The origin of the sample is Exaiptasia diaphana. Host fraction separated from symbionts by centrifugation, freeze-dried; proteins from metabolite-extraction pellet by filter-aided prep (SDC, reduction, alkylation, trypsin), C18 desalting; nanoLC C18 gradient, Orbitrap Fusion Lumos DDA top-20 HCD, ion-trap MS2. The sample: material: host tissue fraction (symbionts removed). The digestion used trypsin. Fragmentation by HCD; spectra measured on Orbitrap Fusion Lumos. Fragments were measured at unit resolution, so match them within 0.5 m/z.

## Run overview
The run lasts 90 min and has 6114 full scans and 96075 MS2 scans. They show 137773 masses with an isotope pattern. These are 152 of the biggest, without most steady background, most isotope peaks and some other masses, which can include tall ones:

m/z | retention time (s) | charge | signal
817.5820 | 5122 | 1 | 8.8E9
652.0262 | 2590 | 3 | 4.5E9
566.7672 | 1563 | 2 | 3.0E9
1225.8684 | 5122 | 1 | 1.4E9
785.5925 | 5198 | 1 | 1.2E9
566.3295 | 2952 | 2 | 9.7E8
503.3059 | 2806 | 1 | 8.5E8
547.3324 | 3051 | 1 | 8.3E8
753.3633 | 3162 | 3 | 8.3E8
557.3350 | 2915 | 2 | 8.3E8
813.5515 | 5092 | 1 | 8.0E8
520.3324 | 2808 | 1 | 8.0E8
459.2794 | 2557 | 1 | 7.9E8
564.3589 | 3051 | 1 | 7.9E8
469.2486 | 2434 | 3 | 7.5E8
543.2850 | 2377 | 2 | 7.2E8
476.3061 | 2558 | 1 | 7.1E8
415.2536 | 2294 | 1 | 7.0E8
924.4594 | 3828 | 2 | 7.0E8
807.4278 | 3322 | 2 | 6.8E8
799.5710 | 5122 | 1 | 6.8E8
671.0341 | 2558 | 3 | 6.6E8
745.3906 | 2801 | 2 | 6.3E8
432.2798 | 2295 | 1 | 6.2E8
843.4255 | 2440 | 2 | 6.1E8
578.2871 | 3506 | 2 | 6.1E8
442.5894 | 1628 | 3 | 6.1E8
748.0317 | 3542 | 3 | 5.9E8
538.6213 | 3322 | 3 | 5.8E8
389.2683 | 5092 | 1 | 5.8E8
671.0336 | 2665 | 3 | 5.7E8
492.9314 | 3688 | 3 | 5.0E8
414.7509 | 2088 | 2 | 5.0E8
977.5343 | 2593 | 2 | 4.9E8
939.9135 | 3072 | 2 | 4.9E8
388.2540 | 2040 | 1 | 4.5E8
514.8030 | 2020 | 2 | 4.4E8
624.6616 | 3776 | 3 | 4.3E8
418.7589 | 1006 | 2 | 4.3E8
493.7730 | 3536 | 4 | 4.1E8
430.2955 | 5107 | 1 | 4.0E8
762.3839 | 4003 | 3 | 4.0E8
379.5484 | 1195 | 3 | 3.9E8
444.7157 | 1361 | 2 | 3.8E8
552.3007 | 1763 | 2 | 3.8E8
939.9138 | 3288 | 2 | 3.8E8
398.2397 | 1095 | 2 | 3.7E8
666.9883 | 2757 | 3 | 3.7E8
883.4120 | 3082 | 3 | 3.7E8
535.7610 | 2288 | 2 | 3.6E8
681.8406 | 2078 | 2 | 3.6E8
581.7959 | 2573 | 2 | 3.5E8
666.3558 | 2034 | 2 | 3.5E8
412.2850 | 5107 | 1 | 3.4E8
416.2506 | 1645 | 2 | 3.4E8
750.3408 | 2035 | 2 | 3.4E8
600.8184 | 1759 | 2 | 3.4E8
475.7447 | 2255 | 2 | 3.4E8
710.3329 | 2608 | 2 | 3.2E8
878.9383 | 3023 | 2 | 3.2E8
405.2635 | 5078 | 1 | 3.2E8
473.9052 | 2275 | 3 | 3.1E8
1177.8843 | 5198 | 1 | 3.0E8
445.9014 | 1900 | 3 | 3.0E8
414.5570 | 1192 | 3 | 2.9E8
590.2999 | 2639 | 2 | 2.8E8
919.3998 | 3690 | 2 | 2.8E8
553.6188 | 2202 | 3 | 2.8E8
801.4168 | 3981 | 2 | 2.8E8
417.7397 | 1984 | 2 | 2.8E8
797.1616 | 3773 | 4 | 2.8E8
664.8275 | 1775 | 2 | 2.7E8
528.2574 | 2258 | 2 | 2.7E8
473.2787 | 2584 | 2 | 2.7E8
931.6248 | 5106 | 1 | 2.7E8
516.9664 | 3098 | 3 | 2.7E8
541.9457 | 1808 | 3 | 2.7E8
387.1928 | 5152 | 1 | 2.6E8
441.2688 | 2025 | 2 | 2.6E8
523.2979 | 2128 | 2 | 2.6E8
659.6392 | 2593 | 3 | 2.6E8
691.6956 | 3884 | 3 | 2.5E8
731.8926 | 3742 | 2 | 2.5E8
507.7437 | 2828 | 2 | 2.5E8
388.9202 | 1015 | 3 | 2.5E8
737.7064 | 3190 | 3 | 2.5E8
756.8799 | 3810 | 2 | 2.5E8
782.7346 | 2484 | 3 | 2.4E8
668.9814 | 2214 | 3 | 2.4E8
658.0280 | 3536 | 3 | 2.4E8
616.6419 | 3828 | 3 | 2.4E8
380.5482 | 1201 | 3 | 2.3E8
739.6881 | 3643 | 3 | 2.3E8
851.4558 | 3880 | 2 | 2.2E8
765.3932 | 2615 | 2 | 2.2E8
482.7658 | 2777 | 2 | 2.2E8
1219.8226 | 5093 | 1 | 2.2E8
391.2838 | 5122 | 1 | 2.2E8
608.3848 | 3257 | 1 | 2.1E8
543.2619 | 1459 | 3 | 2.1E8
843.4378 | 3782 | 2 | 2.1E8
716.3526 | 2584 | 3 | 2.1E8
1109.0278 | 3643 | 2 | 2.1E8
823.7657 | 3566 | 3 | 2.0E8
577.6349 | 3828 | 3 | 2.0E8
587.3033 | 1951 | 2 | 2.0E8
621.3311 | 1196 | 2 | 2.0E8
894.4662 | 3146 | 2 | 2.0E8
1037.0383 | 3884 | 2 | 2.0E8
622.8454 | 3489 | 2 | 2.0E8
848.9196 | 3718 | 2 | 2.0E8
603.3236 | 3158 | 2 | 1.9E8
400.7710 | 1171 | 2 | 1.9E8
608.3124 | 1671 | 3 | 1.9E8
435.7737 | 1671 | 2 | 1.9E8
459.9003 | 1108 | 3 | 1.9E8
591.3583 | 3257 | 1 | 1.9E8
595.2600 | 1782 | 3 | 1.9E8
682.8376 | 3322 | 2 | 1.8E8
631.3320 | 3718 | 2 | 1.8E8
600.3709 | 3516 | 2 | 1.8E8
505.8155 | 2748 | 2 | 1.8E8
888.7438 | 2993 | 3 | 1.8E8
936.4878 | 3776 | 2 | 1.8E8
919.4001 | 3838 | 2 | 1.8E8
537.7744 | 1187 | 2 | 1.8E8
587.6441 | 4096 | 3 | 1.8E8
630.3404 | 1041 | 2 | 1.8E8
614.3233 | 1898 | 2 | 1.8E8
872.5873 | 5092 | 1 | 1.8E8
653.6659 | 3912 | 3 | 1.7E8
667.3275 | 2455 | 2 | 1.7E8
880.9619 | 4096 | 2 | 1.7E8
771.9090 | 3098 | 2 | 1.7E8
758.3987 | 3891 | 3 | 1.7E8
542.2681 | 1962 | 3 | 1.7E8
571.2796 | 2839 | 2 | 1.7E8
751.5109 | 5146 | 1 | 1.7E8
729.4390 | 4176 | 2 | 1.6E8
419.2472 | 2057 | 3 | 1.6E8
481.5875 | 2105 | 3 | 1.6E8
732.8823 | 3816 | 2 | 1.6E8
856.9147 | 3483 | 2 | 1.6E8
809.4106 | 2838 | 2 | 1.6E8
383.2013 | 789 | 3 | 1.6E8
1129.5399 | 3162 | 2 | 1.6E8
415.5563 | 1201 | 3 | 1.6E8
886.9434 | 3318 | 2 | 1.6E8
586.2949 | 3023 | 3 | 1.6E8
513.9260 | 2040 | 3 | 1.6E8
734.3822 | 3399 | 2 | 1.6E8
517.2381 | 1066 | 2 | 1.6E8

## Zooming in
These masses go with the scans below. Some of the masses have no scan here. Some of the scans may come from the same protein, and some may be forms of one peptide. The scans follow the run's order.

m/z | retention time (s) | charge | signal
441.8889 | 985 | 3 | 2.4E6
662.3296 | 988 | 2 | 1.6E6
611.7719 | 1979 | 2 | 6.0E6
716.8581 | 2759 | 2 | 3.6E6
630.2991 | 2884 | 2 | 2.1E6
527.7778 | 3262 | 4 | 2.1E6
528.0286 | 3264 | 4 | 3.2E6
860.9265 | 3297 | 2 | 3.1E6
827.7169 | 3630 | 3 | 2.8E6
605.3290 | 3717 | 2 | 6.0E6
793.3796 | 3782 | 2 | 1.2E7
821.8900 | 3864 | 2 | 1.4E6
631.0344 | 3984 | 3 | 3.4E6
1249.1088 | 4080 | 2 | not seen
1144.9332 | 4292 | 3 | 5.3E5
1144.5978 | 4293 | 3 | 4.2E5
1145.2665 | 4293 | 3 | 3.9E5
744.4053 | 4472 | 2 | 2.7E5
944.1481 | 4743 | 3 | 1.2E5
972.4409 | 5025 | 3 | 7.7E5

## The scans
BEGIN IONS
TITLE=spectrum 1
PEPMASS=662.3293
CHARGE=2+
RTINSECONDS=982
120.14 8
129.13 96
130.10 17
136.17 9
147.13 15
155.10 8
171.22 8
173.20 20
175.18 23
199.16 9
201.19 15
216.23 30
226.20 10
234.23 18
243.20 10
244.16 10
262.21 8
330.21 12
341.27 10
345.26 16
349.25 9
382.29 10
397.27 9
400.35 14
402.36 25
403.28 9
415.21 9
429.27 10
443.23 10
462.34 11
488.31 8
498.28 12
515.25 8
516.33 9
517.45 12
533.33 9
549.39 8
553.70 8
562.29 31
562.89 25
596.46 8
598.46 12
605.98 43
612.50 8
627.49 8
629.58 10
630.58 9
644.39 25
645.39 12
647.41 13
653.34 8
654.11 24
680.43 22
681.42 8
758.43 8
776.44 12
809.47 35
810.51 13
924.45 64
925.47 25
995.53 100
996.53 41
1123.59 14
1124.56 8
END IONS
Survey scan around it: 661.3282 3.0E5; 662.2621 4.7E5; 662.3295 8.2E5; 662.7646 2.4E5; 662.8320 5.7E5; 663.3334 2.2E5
Suggested sequence: LSKADEYDQVR [0.99]
Explained peaks:
136.17,imm(Y)
173.20,a2+
175.18,y1+
201.19,b2+
382.29,b4-H2O+
400.35,b4+
402.36,y3+
403.28,y3+ iso1
498.28,y8++ or b5-NH3+
515.25,b5+
517.45,y4+
562.29,y9++
605.98,y10++
644.39,b6+
645.39,b6+ iso1
653.34,p-H2O++
680.43,y5+
681.42,y5+ iso1
809.47,y6+
810.51,y6+ iso1
924.45,y7+
925.47,y7+ iso1
995.53,y8+
996.53,y8+ iso1
1123.59,y9+
1124.56,y9+ iso1

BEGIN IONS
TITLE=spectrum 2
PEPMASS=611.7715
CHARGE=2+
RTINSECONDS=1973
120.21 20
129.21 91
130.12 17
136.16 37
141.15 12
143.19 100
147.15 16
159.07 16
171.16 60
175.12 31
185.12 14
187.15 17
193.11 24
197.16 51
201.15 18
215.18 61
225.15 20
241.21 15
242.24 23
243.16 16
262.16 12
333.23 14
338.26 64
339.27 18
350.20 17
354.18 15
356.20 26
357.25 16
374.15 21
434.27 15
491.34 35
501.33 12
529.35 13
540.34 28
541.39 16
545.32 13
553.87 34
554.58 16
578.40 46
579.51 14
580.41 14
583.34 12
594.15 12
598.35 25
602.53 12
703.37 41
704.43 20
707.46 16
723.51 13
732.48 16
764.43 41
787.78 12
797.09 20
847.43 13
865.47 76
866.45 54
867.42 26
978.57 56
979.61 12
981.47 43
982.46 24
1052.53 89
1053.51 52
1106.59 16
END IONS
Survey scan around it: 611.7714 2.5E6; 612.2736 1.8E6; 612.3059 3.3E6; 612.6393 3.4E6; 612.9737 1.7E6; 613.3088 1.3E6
Suggested sequence: AVADYYSDYR [0.99]
Explained peaks:
136.16,imm(Y)
143.19,a2+
171.16,b2+
175.12,y1+
242.24,b3+
338.26,y2+
357.25,b4+
491.34,y7++
540.34,y4+
703.37,y5+
704.43,y5+ iso1
866.45,y6+
981.47,y7+
982.46,y7+ iso1
1052.53,y8+
1053.51,y8+ iso1

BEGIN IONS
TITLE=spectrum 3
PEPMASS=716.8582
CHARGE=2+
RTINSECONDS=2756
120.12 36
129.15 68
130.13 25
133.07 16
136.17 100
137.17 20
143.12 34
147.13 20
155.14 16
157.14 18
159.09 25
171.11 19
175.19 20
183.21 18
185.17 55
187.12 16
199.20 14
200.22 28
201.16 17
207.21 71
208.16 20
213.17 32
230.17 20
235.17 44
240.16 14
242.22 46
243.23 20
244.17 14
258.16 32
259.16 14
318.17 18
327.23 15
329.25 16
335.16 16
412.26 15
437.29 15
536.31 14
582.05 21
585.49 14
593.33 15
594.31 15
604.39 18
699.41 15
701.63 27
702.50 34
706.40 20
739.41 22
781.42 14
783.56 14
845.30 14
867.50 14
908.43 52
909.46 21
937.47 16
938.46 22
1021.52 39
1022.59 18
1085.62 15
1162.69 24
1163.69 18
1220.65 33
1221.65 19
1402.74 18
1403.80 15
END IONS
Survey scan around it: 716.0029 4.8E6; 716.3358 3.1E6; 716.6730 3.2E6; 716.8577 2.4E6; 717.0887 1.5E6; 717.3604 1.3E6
Suggested sequence: LVAQLSDLEEC(+57.02)R [0.99]
Explained peaks:
157.14,y1-H2O+
175.19,y1+
185.17,a2+
213.17,b2+
318.17,y2-NH3+
335.16,y2+
412.26,b4+
593.33,y4+
699.41,a7+
706.40,y5+
908.43,y7+
909.46,y7+ iso1
1021.52,y8+
1022.59,y8+ iso1
1220.65,y10+
1221.65,y10+ iso1

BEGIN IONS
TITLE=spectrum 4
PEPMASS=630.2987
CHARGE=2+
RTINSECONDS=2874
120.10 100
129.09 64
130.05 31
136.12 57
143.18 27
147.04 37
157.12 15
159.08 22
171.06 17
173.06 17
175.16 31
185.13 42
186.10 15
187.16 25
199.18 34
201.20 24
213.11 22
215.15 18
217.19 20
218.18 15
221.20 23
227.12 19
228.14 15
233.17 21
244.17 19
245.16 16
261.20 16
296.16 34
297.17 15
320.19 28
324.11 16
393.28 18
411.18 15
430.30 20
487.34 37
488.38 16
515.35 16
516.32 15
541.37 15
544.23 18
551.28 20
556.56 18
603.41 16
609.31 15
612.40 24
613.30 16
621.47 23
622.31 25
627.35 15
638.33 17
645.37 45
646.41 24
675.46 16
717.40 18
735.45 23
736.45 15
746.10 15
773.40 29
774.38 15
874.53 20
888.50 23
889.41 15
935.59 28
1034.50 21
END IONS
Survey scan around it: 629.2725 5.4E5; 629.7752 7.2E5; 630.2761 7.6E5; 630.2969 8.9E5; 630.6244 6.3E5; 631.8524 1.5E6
Suggested sequence: (-17.03)-QLFDGAGTGPGEK [0.85]
Explained peaks:
120.10,imm(F)
129.09,y1-H2O+
147.04,y1+
430.30,y4+
487.34,y5+
488.38,y5+ iso1
544.23,b5+
621.47,p-H2O++
627.35,y7-H2O+
645.37,y7+
646.41,y7+ iso1
773.40,y9+ or b8+
888.50,y10+
889.41,y10+ iso1

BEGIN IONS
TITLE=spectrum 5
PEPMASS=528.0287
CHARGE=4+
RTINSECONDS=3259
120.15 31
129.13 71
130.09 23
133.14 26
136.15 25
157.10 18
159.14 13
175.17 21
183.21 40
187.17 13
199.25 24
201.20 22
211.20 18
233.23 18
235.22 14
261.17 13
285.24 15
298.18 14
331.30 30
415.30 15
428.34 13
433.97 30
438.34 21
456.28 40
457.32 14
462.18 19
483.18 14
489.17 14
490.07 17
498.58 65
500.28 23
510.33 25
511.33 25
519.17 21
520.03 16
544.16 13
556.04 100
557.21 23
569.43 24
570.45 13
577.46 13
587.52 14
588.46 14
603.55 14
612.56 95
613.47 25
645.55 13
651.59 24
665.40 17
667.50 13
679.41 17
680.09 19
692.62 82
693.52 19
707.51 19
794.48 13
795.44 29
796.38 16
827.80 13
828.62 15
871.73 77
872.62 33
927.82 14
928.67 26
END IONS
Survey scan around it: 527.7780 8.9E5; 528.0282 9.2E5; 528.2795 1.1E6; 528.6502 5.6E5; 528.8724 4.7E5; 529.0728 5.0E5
Suggested sequence: GVPLSSALC(+57.02)LDEGLLHDRR with an M+1 precursor [0.99]
Explained peaks:
129.13,a2+
157.10,b2+
175.17,y1+
331.30,y2+
498.58,y8++
556.04,y9++
612.56,y10++
679.41,y5-NH3+
692.62,y11++
871.73,y15++

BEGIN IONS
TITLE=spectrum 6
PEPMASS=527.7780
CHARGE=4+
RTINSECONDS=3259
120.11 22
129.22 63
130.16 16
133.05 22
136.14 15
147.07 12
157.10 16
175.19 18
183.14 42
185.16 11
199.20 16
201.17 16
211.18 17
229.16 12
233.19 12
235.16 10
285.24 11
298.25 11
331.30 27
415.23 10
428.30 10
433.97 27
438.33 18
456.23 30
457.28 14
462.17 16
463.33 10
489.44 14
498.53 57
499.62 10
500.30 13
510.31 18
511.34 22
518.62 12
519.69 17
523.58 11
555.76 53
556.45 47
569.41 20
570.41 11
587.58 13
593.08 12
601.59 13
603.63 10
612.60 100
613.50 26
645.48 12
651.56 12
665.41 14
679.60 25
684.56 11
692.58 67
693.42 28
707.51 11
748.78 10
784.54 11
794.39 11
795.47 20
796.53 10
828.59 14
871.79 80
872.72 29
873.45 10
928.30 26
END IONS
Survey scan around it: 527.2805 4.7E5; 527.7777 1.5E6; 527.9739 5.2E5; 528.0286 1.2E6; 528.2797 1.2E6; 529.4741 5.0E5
Suggested sequence: GVPLSSALC(+57.02)LDEGLLHDRR [0.99]
Explained peaks:
129.22,a2+
157.10,b2+ or y1-H2O+
175.19,y1+
331.30,y2+
428.30,y3-H2O+
498.53,y8++
555.76,y9++
612.60,y10++
692.58,y11++
784.54,y13++
871.79,y15++
928.30,y16++

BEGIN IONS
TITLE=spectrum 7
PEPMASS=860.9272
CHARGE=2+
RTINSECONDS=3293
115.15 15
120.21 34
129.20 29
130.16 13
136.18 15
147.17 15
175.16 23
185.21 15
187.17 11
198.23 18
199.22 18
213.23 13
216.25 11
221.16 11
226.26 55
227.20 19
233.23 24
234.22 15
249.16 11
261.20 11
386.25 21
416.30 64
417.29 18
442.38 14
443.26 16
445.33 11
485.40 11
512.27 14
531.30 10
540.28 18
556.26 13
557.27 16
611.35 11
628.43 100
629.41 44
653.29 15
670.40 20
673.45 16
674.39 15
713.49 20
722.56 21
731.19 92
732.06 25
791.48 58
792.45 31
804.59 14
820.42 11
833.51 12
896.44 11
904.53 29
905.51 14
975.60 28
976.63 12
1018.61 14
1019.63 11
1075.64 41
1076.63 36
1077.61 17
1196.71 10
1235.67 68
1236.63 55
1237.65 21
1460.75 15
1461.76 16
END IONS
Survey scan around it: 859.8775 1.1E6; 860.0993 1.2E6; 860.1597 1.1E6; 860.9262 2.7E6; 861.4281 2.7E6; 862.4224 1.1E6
Suggested sequence: LFPQC(+57.02)GNLYPDGLAR [0.99]
Explained peaks:
120.21,imm(F)
136.18,imm(Y)
175.16,y1+
233.23,a2+
261.20,b2+
416.30,y4+
417.29,y4+ iso1
531.30,y5+
611.35,y6-NH3+
628.43,y6+
629.41,y6+ iso1
731.19,y13++
791.48,y7+
792.45,y7+ iso1
804.59,y14++
904.53,y8+
905.51,y8+ iso1
1018.61,y9+
1019.63,y9+ iso1
1075.64,y10+
1076.63,y10+ iso1
1235.67,y11+
1236.63,y11+ iso1
1460.75,y13+
1461.76,y13+ iso1

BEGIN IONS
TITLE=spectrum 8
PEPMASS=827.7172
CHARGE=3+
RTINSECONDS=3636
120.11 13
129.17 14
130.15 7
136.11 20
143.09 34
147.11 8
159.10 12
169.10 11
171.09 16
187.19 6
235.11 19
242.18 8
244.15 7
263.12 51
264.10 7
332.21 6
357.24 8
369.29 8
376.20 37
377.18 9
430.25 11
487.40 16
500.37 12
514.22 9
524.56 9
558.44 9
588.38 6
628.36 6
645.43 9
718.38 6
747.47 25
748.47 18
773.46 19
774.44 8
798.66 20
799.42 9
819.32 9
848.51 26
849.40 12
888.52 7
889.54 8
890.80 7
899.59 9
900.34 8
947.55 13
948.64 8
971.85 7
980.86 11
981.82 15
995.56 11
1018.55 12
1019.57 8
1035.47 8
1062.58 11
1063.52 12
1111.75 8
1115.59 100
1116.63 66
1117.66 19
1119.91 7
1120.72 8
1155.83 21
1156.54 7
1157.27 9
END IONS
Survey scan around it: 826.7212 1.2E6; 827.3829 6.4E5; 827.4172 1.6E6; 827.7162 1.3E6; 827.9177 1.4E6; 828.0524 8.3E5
Suggested sequence: AVADYYSDYRQLFDGAGTGPGEK with an M+1 precursor [0.99]
Explained peaks:
120.11,imm(F)
129.17,y1-H2O+
136.11,imm(Y)
143.09,a2+
147.11,y1+
171.09,b2+
242.18,b3+
244.15,y5++
357.24,b4+
430.25,y4+
487.40,y5+
588.38,y6+
628.36,y7-NH3+
645.43,y7+
773.46,y9+
774.44,y9+ iso1
798.66,y15++
888.52,y10+
899.59,y17++
980.86,y18++
1018.55,y11-NH3+
1019.57,y11-NH3+ iso1
1035.47,y11+
1062.58,y19++
1119.91,y20++
1155.83,y21++

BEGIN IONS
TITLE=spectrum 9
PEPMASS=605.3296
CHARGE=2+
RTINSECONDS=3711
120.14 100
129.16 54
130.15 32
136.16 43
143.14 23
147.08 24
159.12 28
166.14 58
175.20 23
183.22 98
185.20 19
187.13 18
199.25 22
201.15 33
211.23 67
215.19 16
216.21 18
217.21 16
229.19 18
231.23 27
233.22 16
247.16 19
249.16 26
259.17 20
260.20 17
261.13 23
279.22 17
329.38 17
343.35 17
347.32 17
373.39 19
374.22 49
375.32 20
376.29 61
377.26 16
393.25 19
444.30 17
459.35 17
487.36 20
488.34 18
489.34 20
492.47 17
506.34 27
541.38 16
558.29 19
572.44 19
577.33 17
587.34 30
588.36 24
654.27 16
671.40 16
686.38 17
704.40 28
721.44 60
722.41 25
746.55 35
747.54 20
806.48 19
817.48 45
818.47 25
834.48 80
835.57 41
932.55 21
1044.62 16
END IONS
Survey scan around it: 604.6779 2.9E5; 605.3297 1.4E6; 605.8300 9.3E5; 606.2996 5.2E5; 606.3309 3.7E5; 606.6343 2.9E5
Suggested sequence: SKIDNYIPIF [0.98]
Explained peaks:
120.14,imm(F)
136.16,imm(Y)
166.14,y1+
199.25,b2-NH3+
216.21,b2+
261.13,y2-H2O+
279.22,y2+
329.38,b3+
376.29,y3+
377.26,y3+ iso1
444.30,b4+
489.34,y4+
541.38,b5-NH3+
558.29,b5+
704.40,b6-NH3+
721.44,b6+
722.41,b6+ iso1
817.48,b7-NH3+
818.47,b7-NH3+ iso1
834.48,b7+
835.57,b7+ iso1
1044.62,b9+

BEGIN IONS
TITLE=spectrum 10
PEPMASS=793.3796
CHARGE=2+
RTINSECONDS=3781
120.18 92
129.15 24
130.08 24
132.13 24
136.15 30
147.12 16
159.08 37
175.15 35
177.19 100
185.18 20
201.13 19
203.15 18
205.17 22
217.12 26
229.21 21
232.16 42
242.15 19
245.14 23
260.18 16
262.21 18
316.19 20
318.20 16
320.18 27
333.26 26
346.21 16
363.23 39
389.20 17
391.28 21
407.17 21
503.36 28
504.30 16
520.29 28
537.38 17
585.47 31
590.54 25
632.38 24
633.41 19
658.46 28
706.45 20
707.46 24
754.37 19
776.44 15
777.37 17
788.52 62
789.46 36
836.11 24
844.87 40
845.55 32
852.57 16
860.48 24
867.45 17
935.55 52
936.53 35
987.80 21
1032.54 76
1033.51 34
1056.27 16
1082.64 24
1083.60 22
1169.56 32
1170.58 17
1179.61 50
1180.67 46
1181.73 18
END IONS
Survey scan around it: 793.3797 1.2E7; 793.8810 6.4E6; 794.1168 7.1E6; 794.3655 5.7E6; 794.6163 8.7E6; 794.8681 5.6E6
Suggested sequence: FGDSPFFGVEGIADK [0.99]
Explained peaks:
129.15,y1-H2O+
147.12,y1+
177.19,a2+
205.17,b2+
245.14,y2-NH3+
262.21,y2+
316.19,y3-NH3+
320.18,b3+
333.26,y3+
389.20,b4-H2O+
407.17,b4+
503.36,y5+
504.30,b5+
590.54,y11++
632.38,y6+
788.52,y8+
789.46,y8+ iso1
935.55,y9+
936.53,y9+ iso1
1082.64,y10+
1179.61,y11+
1180.67,y11+ iso1

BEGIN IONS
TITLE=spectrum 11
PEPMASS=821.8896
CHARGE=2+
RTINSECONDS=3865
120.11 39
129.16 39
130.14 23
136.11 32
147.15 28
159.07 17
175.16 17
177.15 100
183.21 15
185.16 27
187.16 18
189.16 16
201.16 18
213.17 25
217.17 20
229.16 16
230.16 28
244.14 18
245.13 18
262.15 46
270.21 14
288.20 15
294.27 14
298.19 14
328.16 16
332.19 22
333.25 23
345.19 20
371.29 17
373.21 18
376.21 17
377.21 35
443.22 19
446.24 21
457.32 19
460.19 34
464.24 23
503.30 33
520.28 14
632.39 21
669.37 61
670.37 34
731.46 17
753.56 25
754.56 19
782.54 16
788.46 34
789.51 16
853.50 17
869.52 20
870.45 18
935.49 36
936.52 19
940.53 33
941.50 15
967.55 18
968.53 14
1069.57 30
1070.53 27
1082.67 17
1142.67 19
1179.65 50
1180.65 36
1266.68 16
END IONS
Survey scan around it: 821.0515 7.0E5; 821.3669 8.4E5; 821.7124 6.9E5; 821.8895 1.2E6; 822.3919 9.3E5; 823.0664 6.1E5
Against scan 10, the neutral mass is about 57.02 Da heavier. Recurring here: scan 10's y1+, y3+, y5+, y6+, y8+, y9+, y10+ and y11+. Shifted by that mass: that scan's b3+ to 377.21, b4+ to 464.24.
Suggested sequence: (+57.02)-FGDSPFFGVEGIADK [0.75]
Explained peaks:
120.11,imm(F)
129.16,y1-H2O+
147.15,y1+
177.15,a1+
244.14,b2-H2O+ or y2-H2O+
262.15,y2+ or b2+
333.25,y3+
377.21,b3+
446.24,b4-H2O+ or y4+
464.24,b4+
503.30,y5+
632.39,y6+
731.46,y7+
788.46,y8+
789.51,y8+ iso1
935.49,y9+
936.52,y9+ iso1
1082.67,y10+
1179.65,y11+
1180.65,y11+ iso1
1266.68,y12+

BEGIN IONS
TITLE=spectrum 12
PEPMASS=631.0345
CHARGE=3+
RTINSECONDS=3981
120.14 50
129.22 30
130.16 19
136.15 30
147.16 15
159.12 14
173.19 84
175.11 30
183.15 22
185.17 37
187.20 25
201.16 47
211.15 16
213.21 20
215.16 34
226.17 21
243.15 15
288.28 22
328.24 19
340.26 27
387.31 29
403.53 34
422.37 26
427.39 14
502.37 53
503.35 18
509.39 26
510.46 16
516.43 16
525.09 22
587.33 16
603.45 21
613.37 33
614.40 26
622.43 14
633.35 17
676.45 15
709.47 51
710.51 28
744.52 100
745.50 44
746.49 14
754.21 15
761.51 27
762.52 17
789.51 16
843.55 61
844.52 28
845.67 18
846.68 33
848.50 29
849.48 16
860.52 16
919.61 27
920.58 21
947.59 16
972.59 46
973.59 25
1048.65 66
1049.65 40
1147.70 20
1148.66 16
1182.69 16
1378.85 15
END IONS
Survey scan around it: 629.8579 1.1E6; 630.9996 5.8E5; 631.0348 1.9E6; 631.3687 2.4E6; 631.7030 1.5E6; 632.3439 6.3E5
Suggested sequence: SISPKPVPLEVIEDIVR [0.99]
Explained peaks:
173.19,a2+
175.11,y1+
183.15,b2-H2O+
201.16,b2+
288.28,b3+
387.31,y3+
403.53,b8++
422.37,y7++
502.37,y4+
503.35,y4+ iso1
525.09,b10++
613.37,y5-H2O+
709.47,b7+
710.51,b7+ iso1
744.52,y6+
745.50,y6+ iso1
754.21,y13++
789.51,b8-NH3+
843.55,y7+
844.52,y7+ iso1
919.61,b9+
972.59,y8+
973.59,y8+ iso1
1048.65,b10+
1049.65,b10+ iso1
1147.70,b11+
1148.66,b11+ iso1
1182.69,y10+
1378.85,y12+

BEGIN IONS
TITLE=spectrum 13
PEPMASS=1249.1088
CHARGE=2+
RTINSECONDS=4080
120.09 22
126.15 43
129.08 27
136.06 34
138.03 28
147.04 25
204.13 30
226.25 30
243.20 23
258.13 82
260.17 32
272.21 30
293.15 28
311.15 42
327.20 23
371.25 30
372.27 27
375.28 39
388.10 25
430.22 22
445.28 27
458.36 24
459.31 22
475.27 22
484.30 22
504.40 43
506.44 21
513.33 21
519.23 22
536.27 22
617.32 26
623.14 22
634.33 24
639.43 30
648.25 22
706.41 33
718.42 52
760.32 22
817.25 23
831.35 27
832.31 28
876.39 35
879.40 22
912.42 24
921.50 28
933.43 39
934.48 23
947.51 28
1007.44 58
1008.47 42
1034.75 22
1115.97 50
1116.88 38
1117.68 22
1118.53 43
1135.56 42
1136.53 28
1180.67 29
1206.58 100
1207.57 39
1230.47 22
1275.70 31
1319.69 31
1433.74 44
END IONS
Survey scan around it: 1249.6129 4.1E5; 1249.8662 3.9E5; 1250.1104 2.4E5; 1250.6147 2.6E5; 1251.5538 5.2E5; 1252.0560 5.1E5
Suggested sequence: SGILSQSDYLNLAQC(+57.02)ETLEDLK [0.99]
Explained peaks:
129.08,y1-H2O+
136.06,imm(Y)
147.04,y1+
243.20,y2-NH3+
258.13,b3+
260.17,y2+
371.25,b4+
375.28,y3+
430.22,a5+
458.36,b5+
504.40,y4+
617.32,y5+
718.42,y6+
760.32,a8+
933.43,b9-H2O+
947.51,y16-H2O++
1007.44,y8+
1008.47,y8+ iso1
1118.53,y9-NH3+
1135.56,y9+
1136.53,y9+ iso1
1206.58,y10+
1207.57,y10+ iso1
1319.69,y11+
1433.74,y12+

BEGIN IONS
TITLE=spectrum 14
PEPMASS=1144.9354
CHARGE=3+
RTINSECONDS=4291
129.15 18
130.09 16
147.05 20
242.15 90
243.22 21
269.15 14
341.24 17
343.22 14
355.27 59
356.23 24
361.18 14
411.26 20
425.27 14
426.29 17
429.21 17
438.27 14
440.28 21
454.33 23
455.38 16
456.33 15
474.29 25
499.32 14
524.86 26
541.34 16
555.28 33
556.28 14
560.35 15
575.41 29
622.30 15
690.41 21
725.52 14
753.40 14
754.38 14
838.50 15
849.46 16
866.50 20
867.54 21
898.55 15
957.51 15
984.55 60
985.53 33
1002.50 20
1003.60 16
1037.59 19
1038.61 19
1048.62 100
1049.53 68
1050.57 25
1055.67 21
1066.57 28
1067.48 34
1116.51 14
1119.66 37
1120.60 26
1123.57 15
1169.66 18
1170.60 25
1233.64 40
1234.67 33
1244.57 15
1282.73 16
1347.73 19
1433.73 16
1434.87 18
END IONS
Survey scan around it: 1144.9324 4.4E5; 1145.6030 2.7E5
Suggested sequence: LQLVTPTLQTTSSGELESLSLNAPNM(+15.99)DTLTIK with an M+1 precursor [0.85]
Explained peaks:
129.15,y1-H2O+
147.05,y1+
242.15,b2+
343.22,y3-H2O+
355.27,b3+
361.18,y3+
426.29,a4+
454.33,b4+
474.29,y4+
524.86,y9++
555.28,b5+
556.28,b5+ iso1
560.35,y10++
575.41,y5+
690.41,y6+
725.52,a7+
753.40,b7+
849.46,b8-NH3+
866.50,b8+
1048.62,y9+
1049.53,y9+ iso1
1119.66,y10+
1120.60,y10+ iso1
1233.64,y11+
1234.67,y11+ iso1
1433.73,y13+

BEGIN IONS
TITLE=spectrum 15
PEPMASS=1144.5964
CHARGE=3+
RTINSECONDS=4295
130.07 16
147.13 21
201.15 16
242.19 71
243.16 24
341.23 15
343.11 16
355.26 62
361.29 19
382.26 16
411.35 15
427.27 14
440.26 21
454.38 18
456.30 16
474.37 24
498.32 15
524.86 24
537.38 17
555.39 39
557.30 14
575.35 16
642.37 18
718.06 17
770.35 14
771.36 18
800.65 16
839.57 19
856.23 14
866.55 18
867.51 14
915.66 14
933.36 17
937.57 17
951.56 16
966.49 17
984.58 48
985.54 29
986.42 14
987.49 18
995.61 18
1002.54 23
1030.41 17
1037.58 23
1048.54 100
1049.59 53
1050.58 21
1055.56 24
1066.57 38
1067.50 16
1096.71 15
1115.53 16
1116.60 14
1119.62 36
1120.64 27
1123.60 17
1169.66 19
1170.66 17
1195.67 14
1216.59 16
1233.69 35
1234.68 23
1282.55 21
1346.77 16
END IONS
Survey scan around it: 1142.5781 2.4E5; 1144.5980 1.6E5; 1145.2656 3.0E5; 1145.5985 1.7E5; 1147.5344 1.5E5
Suggested sequence: LQLVTPTLQTTSSGELESLSLNAPNM(+15.99)DTLTIK [0.90]
Explained peaks:
130.07,y1-NH3+
147.13,y1+
242.19,b2+
355.26,b3+
361.29,y3+
454.38,b4+
456.30,y4-H2O+
474.37,y4+
524.86,y9++
537.38,b5-H2O+
555.39,b5+
575.35,y5+
866.55,b8+
951.56,y8+
1048.54,y9+
1049.59,y9+ iso1
1119.62,y10+
1120.64,y10+ iso1
1216.59,y11-NH3+
1233.69,y11+
1234.68,y11+ iso1
1346.77,y12+

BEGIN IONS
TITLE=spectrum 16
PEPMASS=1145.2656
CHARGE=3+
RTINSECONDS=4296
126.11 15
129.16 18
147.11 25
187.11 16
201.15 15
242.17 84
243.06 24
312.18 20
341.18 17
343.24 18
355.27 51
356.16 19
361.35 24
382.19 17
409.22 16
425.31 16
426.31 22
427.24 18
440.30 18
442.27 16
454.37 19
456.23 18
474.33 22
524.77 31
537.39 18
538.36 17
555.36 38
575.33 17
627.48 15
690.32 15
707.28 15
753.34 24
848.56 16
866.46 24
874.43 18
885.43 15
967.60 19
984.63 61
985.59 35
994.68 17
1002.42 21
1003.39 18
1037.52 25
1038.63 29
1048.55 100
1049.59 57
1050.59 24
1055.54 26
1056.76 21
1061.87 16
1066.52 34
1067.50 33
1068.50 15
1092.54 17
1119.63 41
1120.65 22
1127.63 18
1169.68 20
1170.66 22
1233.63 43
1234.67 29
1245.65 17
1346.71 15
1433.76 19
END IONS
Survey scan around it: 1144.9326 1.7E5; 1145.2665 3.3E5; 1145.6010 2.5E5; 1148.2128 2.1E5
Suggested sequence: LQLVTPTLQTTSSGELESLSLNAPNM(+15.99)DTLTIK with an M+2 precursor [0.98]
Explained peaks:
129.16,y1-H2O+
147.11,y1+
242.17,b2+
343.24,y3-H2O+
355.27,b3+
361.35,y3+
426.31,a4+
454.37,b4+
474.33,y4+
524.77,y9++
537.39,b5-H2O+
555.36,b5+
575.33,y5+
690.32,y6+
753.34,b7+
848.56,b8-H2O+
866.46,b8+
994.68,b9+
1048.55,y9+
1049.59,y9+ iso1
1119.63,y10+
1120.65,y10+ iso1
1233.63,y11+
1234.67,y11+ iso1
1346.71,y12+
1433.76,y13+

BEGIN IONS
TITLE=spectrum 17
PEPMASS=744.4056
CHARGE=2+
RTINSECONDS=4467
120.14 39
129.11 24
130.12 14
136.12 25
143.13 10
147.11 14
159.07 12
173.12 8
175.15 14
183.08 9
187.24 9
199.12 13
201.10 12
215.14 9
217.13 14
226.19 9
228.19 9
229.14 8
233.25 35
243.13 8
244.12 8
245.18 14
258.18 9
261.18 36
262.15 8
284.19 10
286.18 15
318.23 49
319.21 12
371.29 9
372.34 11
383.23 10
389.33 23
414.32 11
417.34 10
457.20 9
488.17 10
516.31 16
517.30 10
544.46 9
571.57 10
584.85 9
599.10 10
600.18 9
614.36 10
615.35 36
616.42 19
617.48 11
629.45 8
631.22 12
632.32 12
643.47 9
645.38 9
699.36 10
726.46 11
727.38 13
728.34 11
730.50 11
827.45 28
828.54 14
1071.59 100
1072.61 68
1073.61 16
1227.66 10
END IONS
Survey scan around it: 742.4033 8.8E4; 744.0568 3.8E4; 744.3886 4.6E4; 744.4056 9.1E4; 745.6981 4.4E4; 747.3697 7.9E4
Suggested sequence: FLGVPFPDVPFPR [0.99]
Explained peaks:
175.15,y1+
233.25,a2+
243.13,b2-H2O+
261.18,b2+
318.23,b3+
389.33,a4+
414.32,y7++
417.34,b4+
516.31,y4+
614.36,y11++
615.35,y5+
616.42,y5+ iso1
643.47,b6-H2O+
730.50,y6+
827.45,y7+
828.54,y7+ iso1
1071.59,y9+
1072.61,y9+ iso1
1227.66,y11+

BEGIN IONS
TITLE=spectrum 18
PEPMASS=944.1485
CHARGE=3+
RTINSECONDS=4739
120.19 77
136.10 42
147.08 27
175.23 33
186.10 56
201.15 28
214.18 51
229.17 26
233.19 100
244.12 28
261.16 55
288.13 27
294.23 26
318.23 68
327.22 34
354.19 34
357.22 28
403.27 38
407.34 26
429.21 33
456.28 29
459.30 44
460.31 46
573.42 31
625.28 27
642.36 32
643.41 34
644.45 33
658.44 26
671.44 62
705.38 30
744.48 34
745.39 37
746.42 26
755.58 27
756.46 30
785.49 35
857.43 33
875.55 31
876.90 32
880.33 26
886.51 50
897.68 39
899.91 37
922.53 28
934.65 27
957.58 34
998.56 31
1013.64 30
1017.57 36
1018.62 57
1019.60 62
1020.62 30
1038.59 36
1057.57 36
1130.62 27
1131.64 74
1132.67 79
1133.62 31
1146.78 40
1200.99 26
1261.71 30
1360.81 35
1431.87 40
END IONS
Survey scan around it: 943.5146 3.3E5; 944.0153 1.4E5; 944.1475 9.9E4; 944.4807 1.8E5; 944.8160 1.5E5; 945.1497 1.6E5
Suggested sequence: LFGIDTASIDYGQSTDFITHQILFK [0.99]
Explained peaks:
120.19,imm(F)
136.10,imm(Y)
147.08,y1+
233.19,a2+
244.12,b2-NH3+
261.16,b2+
294.23,y2+
318.23,b3+
407.34,y3+
705.38,y18+++
785.49,y6+
857.43,y23+++
886.51,y7+
899.91,y15++
1013.64,y17++
1146.78,y9+
1200.99,y21++
1261.71,y10+

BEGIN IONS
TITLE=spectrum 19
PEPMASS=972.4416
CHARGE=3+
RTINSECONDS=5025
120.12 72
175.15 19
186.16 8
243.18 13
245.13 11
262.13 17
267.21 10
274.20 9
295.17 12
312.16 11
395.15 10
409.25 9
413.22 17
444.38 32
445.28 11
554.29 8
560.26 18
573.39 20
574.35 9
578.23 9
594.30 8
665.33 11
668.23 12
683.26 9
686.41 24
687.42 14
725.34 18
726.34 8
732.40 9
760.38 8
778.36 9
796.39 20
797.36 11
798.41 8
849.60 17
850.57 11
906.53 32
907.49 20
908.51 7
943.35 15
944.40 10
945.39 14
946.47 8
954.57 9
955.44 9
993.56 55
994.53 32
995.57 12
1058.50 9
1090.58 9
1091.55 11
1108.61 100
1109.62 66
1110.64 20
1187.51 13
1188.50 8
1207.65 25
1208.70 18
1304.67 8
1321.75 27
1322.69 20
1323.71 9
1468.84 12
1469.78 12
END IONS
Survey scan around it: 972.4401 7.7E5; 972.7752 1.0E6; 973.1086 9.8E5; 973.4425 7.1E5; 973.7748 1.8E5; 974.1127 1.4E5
Suggested sequence: (+42.01)-AESTM(+15.99)M(+15.99)AFDELFFNVDSGYLEGLVR [0.99]
Explained peaks:
120.12,imm(F)
175.15,y1+
243.18,b2+
274.20,y2+
312.16,b3-H2O+
413.22,b4-H2O+
444.38,y4+
445.28,y4+ iso1
560.26,b5-H2O+
573.39,y5+
574.35,y5+ iso1
578.23,b5+
594.30,b10++
686.41,y6+
687.42,y6+ iso1
725.34,b6+
726.34,b6+ iso1
778.36,b7-H2O+
796.39,b7+
797.36,b7+ iso1
849.60,y7+
850.57,y7+ iso1
906.53,y8+
907.49,y8+ iso1
943.35,b8+
944.40,b8+ iso1
993.56,y9+
994.53,y9+ iso1
1058.50,b9+
1090.58,y10-H2O+
1091.55,y10-NH3+
1108.61,y10+
1109.62,y10+ iso1
1187.51,b10+
1188.50,b10+ iso1
1207.65,y11+
1208.70,y11+ iso1
1304.67,y12-NH3+
1321.75,y12+
1322.69,y12+ iso1
1468.84,y13+
1469.78,y13+ iso1

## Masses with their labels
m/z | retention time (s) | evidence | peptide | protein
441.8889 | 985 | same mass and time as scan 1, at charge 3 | LSKADEYDQVR | V-type proton ATPase subunit (A0A913WS58)
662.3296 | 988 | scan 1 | LSKADEYDQVR | V-type proton ATPase subunit (A0A913WS58)
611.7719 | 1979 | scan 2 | AVADYYSDYR | V-type proton ATPase subunit (A0A913WS58)
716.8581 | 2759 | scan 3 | LVAQLSDLEEC(+57.02)R | Beta-catenin-interacting ICAT domain-containing protein (A0A913Y3H8)
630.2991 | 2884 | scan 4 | (-17.03)-QLFDGAGTGPGEK | V-type proton ATPase subunit (A0A913WS58)
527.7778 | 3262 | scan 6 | GVPLSSALC(+57.02)LDEGLLHDRR | MOSC domain-containing protein (A0A913WW23)
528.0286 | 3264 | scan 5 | GVPLSSALC(+57.02)LDEGLLHDRR with an M+1 precursor | MOSC domain-containing protein (A0A913WW23)
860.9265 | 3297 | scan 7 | LFPQC(+57.02)GNLYPDGLAR | V-type proton ATPase subunit (A0A913WS58)
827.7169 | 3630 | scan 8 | AVADYYSDYRQLFDGAGTGPGEK with an M+1 precursor | V-type proton ATPase subunit (A0A913WS58)
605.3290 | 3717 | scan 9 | SKIDNYIPIF | V-type proton ATPase subunit (A0A913WS58)
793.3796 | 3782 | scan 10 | FGDSPFFGVEGIADK | MOSC domain-containing protein (A0A913WW23)
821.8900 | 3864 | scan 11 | (+57.02)-FGDSPFFGVEGIADK (uncertain) | MOSC domain-containing protein (A0A913WW23), if the peptide is right
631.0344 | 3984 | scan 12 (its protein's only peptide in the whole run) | SISPKPVPLEVIEDIVR | Iodotyrosine deiodinase (A0A913WQH0) (rests on one peptide)
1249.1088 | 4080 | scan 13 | SGILSQSDYLNLAQC(+57.02)ETLEDLK | V-type proton ATPase subunit (A0A913WS58)
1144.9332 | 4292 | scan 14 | LQLVTPTLQTTSSGELESLSLNAPNM(+15.99)DTLTIK with an M+1 precursor | MOSC domain-containing protein (A0A913WW23)
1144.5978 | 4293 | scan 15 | LQLVTPTLQTTSSGELESLSLNAPNM(+15.99)DTLTIK | MOSC domain-containing protein (A0A913WW23)
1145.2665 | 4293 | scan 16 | LQLVTPTLQTTSSGELESLSLNAPNM(+15.99)DTLTIK with an M+2 precursor | MOSC domain-containing protein (A0A913WW23)
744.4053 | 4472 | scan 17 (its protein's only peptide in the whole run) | FLGVPFPDVPFPR | Sulfotransferase family protein (A0A913XGT3) (rests on one peptide)
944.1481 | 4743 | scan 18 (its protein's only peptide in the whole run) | LFGIDTASIDYGQSTDFITHQILFK | Cyclase (A0A913WTV2) (rests on one peptide)
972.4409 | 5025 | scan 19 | (+42.01)-AESTM(+15.99)M(+15.99)AFDELFFNVDSGYLEGLVR | V-type proton ATPase subunit (A0A913WS58)

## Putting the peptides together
- Scans 1, 2, 4, 7, 8, 9, 13 and 19: 8 peptides of V-type proton ATPase subunit (A0A913WS58). These scans cover residues 2-26, 30-51, 245-293 and 347-356 of its 356 residues.
- Scans 5, 6, 10, 14, 15 and 16: 3 peptides of MOSC domain-containing protein (A0A913WW23). These scans cover residues 59-77, 96-127 and 296-310 of its 324 residues. Scan 11 may belong here too.